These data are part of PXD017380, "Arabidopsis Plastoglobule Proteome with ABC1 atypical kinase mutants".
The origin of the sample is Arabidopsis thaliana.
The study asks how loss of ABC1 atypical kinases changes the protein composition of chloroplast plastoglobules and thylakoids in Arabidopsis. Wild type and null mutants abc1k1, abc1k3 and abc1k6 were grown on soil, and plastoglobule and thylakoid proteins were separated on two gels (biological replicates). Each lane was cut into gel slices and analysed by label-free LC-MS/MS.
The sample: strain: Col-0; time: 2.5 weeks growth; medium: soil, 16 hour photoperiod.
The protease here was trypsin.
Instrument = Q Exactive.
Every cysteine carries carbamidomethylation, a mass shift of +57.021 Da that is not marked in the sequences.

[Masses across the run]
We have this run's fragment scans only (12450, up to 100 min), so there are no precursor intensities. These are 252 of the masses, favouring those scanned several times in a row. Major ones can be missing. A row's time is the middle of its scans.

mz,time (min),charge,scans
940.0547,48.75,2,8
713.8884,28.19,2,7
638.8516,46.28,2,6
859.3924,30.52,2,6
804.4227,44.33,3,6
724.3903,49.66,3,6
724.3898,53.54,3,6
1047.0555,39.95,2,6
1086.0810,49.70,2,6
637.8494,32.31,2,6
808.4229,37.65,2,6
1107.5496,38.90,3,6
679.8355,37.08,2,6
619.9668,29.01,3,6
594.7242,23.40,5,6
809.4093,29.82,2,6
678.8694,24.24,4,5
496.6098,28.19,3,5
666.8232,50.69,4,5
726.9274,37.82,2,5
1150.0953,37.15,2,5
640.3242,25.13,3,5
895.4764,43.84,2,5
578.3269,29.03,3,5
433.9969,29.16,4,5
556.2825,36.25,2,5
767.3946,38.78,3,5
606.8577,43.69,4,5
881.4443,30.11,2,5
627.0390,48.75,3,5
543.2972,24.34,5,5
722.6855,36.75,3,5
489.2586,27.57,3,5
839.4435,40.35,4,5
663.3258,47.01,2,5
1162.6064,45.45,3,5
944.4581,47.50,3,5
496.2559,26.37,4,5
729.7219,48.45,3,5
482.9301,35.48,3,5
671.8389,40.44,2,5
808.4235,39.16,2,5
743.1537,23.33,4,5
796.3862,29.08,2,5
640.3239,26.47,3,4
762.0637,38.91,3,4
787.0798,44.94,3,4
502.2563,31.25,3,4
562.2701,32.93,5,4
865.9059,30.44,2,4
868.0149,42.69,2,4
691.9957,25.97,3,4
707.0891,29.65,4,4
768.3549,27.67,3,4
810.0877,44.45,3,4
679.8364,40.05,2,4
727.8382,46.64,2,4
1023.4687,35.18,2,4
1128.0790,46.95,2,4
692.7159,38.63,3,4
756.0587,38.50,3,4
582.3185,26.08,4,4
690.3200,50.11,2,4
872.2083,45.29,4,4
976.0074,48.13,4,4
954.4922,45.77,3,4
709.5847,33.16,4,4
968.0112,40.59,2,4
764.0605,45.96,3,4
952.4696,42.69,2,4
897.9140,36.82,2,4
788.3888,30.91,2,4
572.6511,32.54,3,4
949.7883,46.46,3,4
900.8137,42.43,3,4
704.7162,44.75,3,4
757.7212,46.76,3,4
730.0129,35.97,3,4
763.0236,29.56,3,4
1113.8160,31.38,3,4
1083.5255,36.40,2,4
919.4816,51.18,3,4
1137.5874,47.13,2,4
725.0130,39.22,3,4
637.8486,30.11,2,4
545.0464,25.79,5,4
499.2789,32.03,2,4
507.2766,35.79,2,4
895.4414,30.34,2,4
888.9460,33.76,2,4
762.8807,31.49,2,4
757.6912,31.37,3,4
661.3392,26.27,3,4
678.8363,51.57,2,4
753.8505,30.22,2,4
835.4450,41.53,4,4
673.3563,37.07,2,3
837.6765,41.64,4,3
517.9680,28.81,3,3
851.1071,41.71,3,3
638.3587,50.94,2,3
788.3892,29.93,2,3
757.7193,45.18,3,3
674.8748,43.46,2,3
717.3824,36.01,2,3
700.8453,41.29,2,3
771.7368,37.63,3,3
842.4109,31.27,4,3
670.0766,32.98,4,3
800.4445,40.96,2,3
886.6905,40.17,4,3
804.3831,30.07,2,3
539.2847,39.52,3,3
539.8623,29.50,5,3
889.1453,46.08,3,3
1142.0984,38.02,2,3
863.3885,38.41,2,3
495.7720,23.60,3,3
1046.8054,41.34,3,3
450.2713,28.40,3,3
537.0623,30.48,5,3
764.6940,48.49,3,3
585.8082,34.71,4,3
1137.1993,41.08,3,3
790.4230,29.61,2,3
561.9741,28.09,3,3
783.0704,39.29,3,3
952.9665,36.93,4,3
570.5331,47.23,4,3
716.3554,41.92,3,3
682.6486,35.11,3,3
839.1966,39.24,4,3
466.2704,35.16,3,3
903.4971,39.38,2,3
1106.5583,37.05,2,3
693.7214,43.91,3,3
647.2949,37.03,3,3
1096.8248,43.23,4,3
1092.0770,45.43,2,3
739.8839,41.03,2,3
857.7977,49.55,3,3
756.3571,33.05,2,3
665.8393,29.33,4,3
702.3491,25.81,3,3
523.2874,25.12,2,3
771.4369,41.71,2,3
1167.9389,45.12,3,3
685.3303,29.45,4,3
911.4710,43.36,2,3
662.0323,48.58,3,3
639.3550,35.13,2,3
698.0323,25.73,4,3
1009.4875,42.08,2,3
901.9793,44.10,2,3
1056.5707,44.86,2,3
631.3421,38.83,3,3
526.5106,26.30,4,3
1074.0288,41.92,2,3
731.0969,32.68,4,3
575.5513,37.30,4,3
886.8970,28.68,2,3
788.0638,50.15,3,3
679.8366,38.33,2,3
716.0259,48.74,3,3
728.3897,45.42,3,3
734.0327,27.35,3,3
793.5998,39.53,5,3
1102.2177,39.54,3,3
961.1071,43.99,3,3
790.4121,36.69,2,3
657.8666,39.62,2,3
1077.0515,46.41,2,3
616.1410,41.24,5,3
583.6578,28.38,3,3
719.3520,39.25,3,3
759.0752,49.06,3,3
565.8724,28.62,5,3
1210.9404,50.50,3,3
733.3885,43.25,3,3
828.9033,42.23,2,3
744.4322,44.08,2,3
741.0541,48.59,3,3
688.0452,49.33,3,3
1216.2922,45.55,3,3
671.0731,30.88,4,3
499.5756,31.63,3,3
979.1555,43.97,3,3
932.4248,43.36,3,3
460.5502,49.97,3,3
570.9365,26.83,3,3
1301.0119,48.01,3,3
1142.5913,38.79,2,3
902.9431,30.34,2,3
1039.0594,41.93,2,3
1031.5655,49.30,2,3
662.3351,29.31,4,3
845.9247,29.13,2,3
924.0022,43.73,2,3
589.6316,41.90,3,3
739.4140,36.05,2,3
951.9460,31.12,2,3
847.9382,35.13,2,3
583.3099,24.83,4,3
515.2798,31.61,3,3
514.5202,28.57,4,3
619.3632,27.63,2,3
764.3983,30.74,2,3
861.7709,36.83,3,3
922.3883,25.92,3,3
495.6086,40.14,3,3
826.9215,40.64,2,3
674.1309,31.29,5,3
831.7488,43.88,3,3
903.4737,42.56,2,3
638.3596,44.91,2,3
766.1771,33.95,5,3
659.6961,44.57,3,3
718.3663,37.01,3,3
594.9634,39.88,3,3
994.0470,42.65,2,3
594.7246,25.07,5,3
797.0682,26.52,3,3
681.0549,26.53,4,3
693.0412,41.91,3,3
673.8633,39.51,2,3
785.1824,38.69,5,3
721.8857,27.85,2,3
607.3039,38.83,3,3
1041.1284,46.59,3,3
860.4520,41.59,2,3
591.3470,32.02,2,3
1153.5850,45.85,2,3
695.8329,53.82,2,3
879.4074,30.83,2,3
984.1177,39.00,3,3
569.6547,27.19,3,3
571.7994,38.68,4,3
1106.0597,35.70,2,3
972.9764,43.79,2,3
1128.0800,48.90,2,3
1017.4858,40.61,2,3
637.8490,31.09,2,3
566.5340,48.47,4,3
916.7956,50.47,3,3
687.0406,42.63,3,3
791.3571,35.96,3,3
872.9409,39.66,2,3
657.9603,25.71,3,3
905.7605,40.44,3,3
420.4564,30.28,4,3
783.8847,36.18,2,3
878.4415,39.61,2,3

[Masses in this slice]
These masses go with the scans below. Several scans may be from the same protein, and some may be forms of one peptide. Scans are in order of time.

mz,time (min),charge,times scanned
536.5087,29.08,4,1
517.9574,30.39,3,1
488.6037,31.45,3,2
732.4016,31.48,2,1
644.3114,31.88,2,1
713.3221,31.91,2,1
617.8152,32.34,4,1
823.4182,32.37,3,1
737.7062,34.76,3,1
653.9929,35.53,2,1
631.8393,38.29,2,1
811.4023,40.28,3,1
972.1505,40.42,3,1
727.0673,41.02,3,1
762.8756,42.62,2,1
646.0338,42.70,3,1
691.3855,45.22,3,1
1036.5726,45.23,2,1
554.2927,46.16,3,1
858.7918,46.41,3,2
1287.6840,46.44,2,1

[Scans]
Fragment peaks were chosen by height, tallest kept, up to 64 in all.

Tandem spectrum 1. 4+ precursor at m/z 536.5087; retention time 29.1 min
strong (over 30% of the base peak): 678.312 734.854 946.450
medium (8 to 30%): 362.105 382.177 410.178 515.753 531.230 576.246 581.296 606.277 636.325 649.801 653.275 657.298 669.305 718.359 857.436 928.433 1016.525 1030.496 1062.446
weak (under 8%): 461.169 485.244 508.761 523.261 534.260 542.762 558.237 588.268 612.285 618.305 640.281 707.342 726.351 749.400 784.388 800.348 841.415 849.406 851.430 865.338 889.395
Fragment matches:
y15 3+	523.261
b5-H2O	558.237
b5	576.246
y5	581.296
y11 2+	606.277
y12 2+	649.801
internal PMHGTE	653.275
b6-H2O	657.298
y13-H2O 2+	669.305
y13 2+	678.312
y6	718.359
y14-NH3 2+	726.351
y14 2+	734.854
y15 2+	784.388
y16 2+	841.415
y7	849.406
y8-H2O	928.433
y8	946.450
Best hit: TLSCNVLGSAGHPMHGTEFK, confident

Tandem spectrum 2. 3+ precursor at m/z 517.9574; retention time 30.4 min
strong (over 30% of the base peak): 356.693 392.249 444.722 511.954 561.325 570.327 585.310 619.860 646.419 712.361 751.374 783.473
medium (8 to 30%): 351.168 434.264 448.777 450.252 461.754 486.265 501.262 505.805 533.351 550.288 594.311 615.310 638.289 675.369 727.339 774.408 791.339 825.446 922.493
Fragment matches:
y4	434.264
b8-H2O 2+	444.722
y8 2+	448.777
b9-H2O 2+	501.262
y9 2+	505.805
precursor-H2O 3+	511.954
y10-H2O 2+	561.325
y10 2+	570.327
b11-H2O 2+	594.311
y11 2+	619.860
b6-H2O	638.289
y6	646.419
y12-NH3 2+	675.369
b7-H2O	751.374
y7	783.473
Best hit: QGQVENLHLVSLSK, confident

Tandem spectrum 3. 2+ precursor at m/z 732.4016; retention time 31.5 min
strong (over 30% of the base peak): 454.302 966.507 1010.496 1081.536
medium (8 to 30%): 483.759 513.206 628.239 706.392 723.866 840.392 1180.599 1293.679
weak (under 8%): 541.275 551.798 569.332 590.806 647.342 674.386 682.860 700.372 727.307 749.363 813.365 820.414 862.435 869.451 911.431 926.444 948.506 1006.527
Fragment matches:
y4	454.302
y8 2+	483.759
y9 2+	541.275
y5	569.332
y10 2+	590.806
y11 2+	647.342
y12 2+	682.860
y6	706.392
y7	869.451
y8-H2O	948.506
y8	966.507
b9	1010.496
y9	1081.536
y10	1180.599
y11	1293.679
Best hit: VALVDPYHDPPLK, confident

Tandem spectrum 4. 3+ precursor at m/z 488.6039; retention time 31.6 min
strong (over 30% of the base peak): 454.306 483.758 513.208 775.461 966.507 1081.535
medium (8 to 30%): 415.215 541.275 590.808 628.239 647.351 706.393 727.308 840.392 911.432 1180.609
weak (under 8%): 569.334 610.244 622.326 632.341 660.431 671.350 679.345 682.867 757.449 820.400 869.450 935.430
The same neutral mass as scan 3, in a different charge state and at about the same time. Shared peaks include that scan's y8, y8 2+, y9, y9 2+, y10, y10 2+, y11 2+ and y12 2+.
Fragment matches:
y4	454.306
y8 2+	483.758
y9 2+	541.275
y5	569.334
y10 2+	590.808
y11 2+	647.351
y12 2+	682.867
y6	706.393
y7	869.450
y8	966.507
y9	1081.535
y10	1180.609
Best hit: VALVDPYHDPPLK, confident

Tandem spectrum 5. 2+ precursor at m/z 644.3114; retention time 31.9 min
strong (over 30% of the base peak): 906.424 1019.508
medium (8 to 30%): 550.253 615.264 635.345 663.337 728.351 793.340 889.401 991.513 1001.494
Fragment matches:
b4	550.253
b5	663.337
b7-NH3	889.401
b7	906.424
a8	991.513
b8-H2O	1001.494
b8	1019.508
Best hit: YKEEIDQLYS, probable

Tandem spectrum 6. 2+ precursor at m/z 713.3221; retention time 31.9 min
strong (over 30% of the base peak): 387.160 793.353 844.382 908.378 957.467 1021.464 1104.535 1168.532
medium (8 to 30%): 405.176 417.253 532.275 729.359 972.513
Fragment matches:
b3	405.176
y4	532.275
y6-CH4SO	729.359
y6	793.353
y7-CH4SO	844.382
y7	908.378
y8-CH4SO	957.467
y8	1021.464
y9-CH4SO	1104.535
y9	1168.532
Best hit: EQFLDNM[Oxidation]DLER, confident

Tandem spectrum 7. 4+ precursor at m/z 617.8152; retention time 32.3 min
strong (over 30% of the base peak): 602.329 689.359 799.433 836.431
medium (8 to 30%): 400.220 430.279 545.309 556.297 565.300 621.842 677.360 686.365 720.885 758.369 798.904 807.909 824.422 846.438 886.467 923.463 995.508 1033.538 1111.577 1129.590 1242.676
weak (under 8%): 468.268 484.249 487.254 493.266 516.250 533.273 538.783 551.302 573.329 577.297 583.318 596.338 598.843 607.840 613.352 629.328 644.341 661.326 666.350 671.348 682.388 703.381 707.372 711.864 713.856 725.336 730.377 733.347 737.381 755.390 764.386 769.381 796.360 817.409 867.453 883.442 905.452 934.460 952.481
Fragment matches:
internal KPSS	400.220
y4	430.279
internal PFLE	487.254
internal PSSPF	516.250
y5	545.309
b10-H2O 2+	556.297
b10 2+	565.300
b5-H2O	596.338
y6	602.329
b11 2+	621.842
internal PSSPFL	629.328
y13-H2O 2+	661.326
y7-H2O	671.348
b12-H2O 2+	677.360
b12 2+	686.365
y7	689.359
b14-H2O 2+	764.386
b15-H2O 2+	807.909
y8	836.431
b8-H2O	867.453
y9-H2O	905.452
y9	923.463
b10-H2O	1111.577
b10	1129.590
b11	1242.676
Best hit: EKEVKPSSPFLESSSFSGDAALR, probable

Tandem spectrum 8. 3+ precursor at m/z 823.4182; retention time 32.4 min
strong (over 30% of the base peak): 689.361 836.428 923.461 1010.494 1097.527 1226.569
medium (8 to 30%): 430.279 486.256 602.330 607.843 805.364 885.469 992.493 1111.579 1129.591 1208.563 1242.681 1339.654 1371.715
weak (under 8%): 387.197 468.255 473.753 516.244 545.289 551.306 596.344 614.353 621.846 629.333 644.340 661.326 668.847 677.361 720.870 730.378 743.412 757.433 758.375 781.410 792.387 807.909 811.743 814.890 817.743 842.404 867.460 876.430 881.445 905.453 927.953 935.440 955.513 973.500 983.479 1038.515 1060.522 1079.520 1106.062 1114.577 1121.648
The same neutral mass as scan 7, at another charge and at about the same time. The peaks in common include scan 7's b10, b11, b11 2+, y4, y6, y7, y8 and y9.
Fragment matches:
y4	430.279
b4	486.256
internal PSSPF	516.244
b5-H2O	596.344
y6	602.330
b5	614.353
b11 2+	621.846
internal PSSPFL	629.333
y13-H2O 2+	661.326
b12-H2O 2+	677.361
y7	689.361
b13-H2O 2+	720.870
b7-NH3	781.410
y15 2+	792.387
b15-H2O 2+	807.909
precursor-NH3 3+	817.743
y8	836.428
b8-H2O	867.460
b16-H2O 2+	881.445
b8	885.469
y9-H2O	905.453
y9	923.461
y18 2+	927.953
y19-NH3 2+	983.479
y10-H2O	992.493
y10	1010.494
y11-H2O	1079.520
y11	1097.527
y21 2+	1106.062
b10-H2O	1111.579
b10	1129.591
y12-H2O	1208.563
y12	1226.569
b11	1242.681
y13	1339.654
b12	1371.715
Best hit: EKEVKPSSPFLESSSFSGDAALR, confident

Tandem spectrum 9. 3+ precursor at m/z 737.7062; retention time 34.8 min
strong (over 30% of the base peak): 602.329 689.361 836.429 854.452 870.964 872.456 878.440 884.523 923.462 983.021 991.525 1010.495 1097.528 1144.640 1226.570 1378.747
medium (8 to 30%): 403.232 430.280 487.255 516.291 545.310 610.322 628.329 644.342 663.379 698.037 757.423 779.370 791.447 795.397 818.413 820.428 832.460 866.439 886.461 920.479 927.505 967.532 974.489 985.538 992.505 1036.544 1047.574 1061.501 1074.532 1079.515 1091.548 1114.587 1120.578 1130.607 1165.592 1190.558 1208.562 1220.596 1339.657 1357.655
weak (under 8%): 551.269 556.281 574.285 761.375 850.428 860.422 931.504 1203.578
Against scan 7, the neutral mass is about 257.13 Da lighter. Shared peaks include scan 7's y4, y5, y6, y7, y8 and y9. Moved by the same mass: that scan's b10 to 872.456 (b8 here), b11 to 985.538 (b9 here).
Fragment matches:
y4	430.280
internal PFLE	487.255
y5	545.310
y6	602.329
b6-H2O	610.322
b6	628.329
y7	689.361
y8-H2O	818.413
y8	836.429
b8-H2O	854.452
b8	872.456
y9	923.462
b9-H2O	967.532
b9	985.538
y10	1010.495
y11-H2O	1079.515
y11	1097.528
b10	1114.587
y12-H2O	1208.562
y12	1226.570
y13	1339.657
Best hit: EVKPSSPFLESSSFSGDAALR, confident
Another precursor seems to contribute: LGEHNIDVLEGNEQFINAAK, 3+, precursor 737.71. Ions: y4 403.232, b7 779.370, y7 791.447, b8 878.440, b9 991.525, y10 1091.548, y11 1220.596

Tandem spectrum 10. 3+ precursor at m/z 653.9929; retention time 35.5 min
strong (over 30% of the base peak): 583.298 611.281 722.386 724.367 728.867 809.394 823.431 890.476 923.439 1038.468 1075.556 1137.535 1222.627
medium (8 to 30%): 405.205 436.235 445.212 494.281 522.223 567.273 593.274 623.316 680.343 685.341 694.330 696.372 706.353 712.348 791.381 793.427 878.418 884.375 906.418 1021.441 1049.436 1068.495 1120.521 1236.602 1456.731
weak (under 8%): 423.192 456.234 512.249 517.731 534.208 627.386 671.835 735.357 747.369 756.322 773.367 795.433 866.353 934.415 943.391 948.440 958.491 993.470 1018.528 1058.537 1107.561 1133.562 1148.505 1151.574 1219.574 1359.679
Fragment matches:
y6 2+	405.205
y3	436.235
b5-H2O	522.223
y4	583.298
b6-H2O	593.274
b6	611.281
b13-H2O 2+	680.343
y5-H2O	694.330
a7	696.372
b7-H2O	706.353
y5	712.348
b7	724.367
y6-H2O	791.381
y6	809.394
b8	823.431
y7-NH3	906.418
y7	923.439
y8-NH3	1021.441
y8	1038.468
y9-NH3	1120.521
b11-H2O	1133.562
y9	1137.535
b11	1151.574
y10-NH3	1219.574
y10	1236.602
b13-H2O	1359.679
Best hit: HSESVAIVVDNPEFFNR, likely or HSESVALVVDNPEFFNR, unlikely

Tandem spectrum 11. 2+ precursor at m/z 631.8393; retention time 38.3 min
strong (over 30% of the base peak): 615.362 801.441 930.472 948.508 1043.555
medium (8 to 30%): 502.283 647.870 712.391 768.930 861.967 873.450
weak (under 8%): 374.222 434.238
Fragment matches:
y3	374.222
y4	502.283
y5	615.362
y6	801.441
y7	948.508
Best hit: GSGIFWLQQAR, confident

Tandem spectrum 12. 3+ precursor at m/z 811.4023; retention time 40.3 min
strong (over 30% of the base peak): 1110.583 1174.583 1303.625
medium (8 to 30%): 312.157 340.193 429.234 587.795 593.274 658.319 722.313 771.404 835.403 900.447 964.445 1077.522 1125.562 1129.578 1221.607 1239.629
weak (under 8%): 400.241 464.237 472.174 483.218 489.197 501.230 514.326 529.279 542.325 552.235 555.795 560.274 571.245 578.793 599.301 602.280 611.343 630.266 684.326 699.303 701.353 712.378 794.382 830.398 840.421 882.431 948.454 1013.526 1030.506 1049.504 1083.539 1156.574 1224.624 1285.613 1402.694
Fragment matches:
b3-H2O	312.157
b4	429.234
a5	514.326
y5-CH4SO	529.279
b5	542.325
y10-CH4SO 2+	555.795
y10-H2O 2+	578.793
y10 2+	587.795
y5	593.274
b6-H2O	611.343
y6-CH4SO	658.319
y6	722.313
y7-CH4SO	771.404
y7	835.403
y8-CH4SO	900.447
y8	964.445
y9-CH4SO	1013.526
b10	1030.506
y9	1077.522
y10-CH4SO	1110.583
b11	1129.578
y10-H2O	1156.574
y10	1174.583
y11-CH4SO	1239.629
y11-H2O	1285.613
y11	1303.625
y12	1402.694
Best hit: DTIVLSTGENVEPLEIEEAAM[Oxidation]R, confident

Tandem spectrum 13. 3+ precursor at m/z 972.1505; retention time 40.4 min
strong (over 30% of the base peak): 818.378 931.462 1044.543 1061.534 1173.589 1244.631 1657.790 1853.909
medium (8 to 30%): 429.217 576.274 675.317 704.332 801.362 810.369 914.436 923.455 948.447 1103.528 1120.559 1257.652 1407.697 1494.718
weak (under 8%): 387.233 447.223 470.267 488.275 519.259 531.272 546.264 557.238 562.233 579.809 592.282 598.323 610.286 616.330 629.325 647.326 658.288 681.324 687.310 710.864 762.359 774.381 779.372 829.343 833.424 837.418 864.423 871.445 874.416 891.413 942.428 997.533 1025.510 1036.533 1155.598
Fragment matches:
internal PVYS	447.223
b5-H2O	470.267
b5	488.275
y4	519.259
y5	576.274
b6-H2O	598.323
internal PVYSY	610.286
b6	616.330
internal PVYSYA	681.324
y6-NH3	687.310
y6	704.332
y7-NH3	801.362
y7	818.378
y8-NH3	914.436
y8	931.462
b9	948.447
b10-CH4SO	997.533
y9	1044.543
b10	1061.534
y10-H2O	1155.598
y10	1173.589
y11	1244.631
b12	1257.652
y12	1407.697
y13	1494.718
y14	1657.790
y16	1853.909
Best hit: SSLVTQGM[Oxidation]QIPVYSYAEIINQGQESR, confident

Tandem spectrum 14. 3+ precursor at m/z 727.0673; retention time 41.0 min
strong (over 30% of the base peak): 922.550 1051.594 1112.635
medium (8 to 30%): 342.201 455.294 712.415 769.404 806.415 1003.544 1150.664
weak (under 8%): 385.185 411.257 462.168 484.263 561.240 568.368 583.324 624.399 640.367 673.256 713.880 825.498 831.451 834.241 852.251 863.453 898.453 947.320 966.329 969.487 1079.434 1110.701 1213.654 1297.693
Fragment matches:
b3	342.201
b4	455.294
internal NAEM[Oxidation]	462.168
b5	568.368
y6	712.415
y12 2+	713.880
y14 2+	806.415
y7	825.498
y8	922.550
y9	1051.594
y10	1150.664
y11	1297.693
Best hit: LDILINAEM[Oxidation]VEPLSTIVHR, confident

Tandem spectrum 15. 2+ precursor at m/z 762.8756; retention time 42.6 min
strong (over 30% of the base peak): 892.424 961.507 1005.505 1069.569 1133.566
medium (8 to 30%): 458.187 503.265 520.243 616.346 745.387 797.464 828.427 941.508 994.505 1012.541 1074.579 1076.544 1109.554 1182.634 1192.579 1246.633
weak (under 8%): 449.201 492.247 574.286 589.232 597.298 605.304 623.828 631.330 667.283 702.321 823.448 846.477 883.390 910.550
Fragment matches:
b4	449.201
a5	492.247
y4	503.265
b5	520.243
y5	616.346
y11 2+	623.828
y6	745.387
y7-CH4SO	828.427
y7	892.424
y8-CH4SO	941.508
y8	1005.505
y9-CH4SO	1012.541
y10-CH4SO	1069.569
y9	1076.544
y10	1133.566
Best hit: DYIGALM[Oxidation]ELAQER, confident

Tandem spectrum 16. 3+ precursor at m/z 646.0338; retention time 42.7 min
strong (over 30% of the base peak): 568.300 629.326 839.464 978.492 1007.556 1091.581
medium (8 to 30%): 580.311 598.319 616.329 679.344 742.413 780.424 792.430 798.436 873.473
Fragment matches:
internal PLIED	568.300
b6-H2O	598.319
b6	616.329
y5	629.326
y6	742.413
b8-H2O	798.436
y7	839.464
y9	1007.556
Best hit: SLLSNTISLPAPLIEDPR, probable
Another precursor seems to contribute: AQLGEIFELDR, 2+, precursor 645.84. Ions: y5 679.344, y6 792.430, y8 978.492, y9 1091.581

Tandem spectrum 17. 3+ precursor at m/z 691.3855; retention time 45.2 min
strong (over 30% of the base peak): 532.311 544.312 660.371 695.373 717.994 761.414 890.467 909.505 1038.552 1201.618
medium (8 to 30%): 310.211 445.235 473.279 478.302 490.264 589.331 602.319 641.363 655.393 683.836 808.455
Fragment matches:
internal VPL	310.211
internal PLVY	473.279
y5	532.311
b5-H2O	544.312
internal PLVYE	602.319
b6-H2O	641.363
y6	695.373
y7	808.455
y8	909.505
y9	1038.552
y10	1201.618
Best hit: YIVSVPLVYETLYSGIQK, probable

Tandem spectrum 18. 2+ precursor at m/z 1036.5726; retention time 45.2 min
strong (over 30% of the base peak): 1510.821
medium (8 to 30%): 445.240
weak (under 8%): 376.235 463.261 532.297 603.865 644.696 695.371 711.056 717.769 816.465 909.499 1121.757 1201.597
The same neutral mass as scan 17, in a different charge state and at about the same time. Shared peaks include scan 17's y6, y8 and y10.
Fragment matches:
b4-H2O	445.240
b4	463.261
y6	695.371
y8	909.499
y10	1201.597
y13	1510.821
Best hit: YIVSVPLVYETLYSGIQK, probable

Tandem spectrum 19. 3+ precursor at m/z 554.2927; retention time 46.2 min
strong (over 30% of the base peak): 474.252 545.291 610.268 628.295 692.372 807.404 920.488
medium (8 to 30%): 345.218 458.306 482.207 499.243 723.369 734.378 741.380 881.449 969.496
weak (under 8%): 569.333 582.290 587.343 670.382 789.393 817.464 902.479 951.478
Fragment matches:
y3	345.218
b4	499.243
b5	628.295
y6	692.372
b6-H2O	723.369
b6	741.380
y7-H2O	789.393
y7	807.404
y8-H2O	902.479
y8	920.488
b8-H2O	951.478
b8	969.496
Best hit: QLEQEILDFAEGLR, probable

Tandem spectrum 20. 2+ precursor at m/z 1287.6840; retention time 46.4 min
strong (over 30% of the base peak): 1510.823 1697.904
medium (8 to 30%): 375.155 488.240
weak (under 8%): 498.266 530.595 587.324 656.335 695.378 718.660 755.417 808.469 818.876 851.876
Fragment matches:
y6	695.378
y7	808.469
y13	1510.823
Best hit: YQPNYIVSVPLVYETLYSGIQK, possible

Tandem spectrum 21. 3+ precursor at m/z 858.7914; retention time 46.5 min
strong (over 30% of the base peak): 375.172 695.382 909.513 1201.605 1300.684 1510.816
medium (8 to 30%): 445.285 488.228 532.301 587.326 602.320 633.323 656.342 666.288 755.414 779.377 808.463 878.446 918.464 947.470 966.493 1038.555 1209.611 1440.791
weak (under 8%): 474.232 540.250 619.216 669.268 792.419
Relative to scan 17, this peptide measures about 502.22 Da heavier. The peaks in common include scan 17's y5, y6, y7, y8, y9 and y10.
Fragment matches:
internal PNY	375.172
y4	445.285
y5	532.301
internal PNYIV	587.326
internal PLVYE	602.320
b5	666.288
y6	695.382
b6	779.377
y7	808.463
b7	878.446
y8	909.513
b8-H2O	947.470
y9	1038.555
y10	1201.605
y11	1300.684
y13	1510.816
Best hit: YQPNYIVSVPLVYETLYSGIQK, confident

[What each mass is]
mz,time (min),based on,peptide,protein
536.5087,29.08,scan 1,TLSCNVLGSAGHPMHGTEFK,AAE15
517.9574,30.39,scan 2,QGQVENLHLVSLSK,PCMP-H90
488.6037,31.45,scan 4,VALVDPYHDPPLK,AAE15
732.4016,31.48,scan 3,VALVDPYHDPPLK,AAE15
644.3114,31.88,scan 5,YKEEIDQLYS,AAE15
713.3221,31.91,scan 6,EQFLDNM[Oxidation]DLER,At5g08650
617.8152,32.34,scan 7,EKEVKPSSPFLESSSFSGDAALR,AAE15
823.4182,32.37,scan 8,EKEVKPSSPFLESSSFSGDAALR,AAE15
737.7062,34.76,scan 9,EVKPSSPFLESSSFSGDAALR,AAE15
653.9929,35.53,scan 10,HSESVAIVVDNPEFFNR (I or L uncertain),AAE15 (or a close relative)
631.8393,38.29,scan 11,GSGIFWLQQAR,NUP85
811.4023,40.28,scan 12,DTIVLSTGENVEPLEIEEAAM[Oxidation]R,AAE15 (or a close relative)
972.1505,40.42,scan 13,SSLVTQGM[Oxidation]QIPVYSYAEIINQGQESR,AAE15
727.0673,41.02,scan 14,LDILINAEM[Oxidation]VEPLSTIVHR,At5g08650
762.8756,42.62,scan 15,DYIGALM[Oxidation]ELAQER,At5g08650
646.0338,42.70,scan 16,SLLSNTISLPAPLIEDPR,NUP85
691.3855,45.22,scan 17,YIVSVPLVYETLYSGIQK,AAE15
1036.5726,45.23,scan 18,YIVSVPLVYETLYSGIQK,AAE15
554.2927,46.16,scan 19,QLEQEILDFAEGLR,AAE15
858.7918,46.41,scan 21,YQPNYIVSVPLVYETLYSGIQK,AAE15
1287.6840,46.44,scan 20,YQPNYIVSVPLVYETLYSGIQK (uncertain),"AAE15, if the peptide is right"

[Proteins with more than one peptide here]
- Scans 1, 3, 4, 5, 7, 8, 9, 10, 12, 13, 17, 18, 19 and 21: 11 peptides of Long-chain-fatty-acid--[acyl-carrier-protein] ligase AEE15, chloroplastic (AAE15, Q8W471). These scans cover residues 70-92, 114-126, 131-144, 196-212, 234-259, 363-384, 509-528, 606-627 and 718-727 of its 727 residues. 2 of the peptides could also come from a close relative. Scan 20 may belong here too.
- Scans 6, 14 and 15: 3 peptides of Translation factor GUF1 homolog, chloroplastic (At5g08650, Q9FNM5). These scans cover residues 120-130, 494-506 and 565-583 of its 681 residues.
- Scans 11 and 16: 2 peptides of Nuclear pore complex protein NUP85 (NUP85, Q8RXH2). These scans cover residues 139-156 and 543-553 of its 716 residues.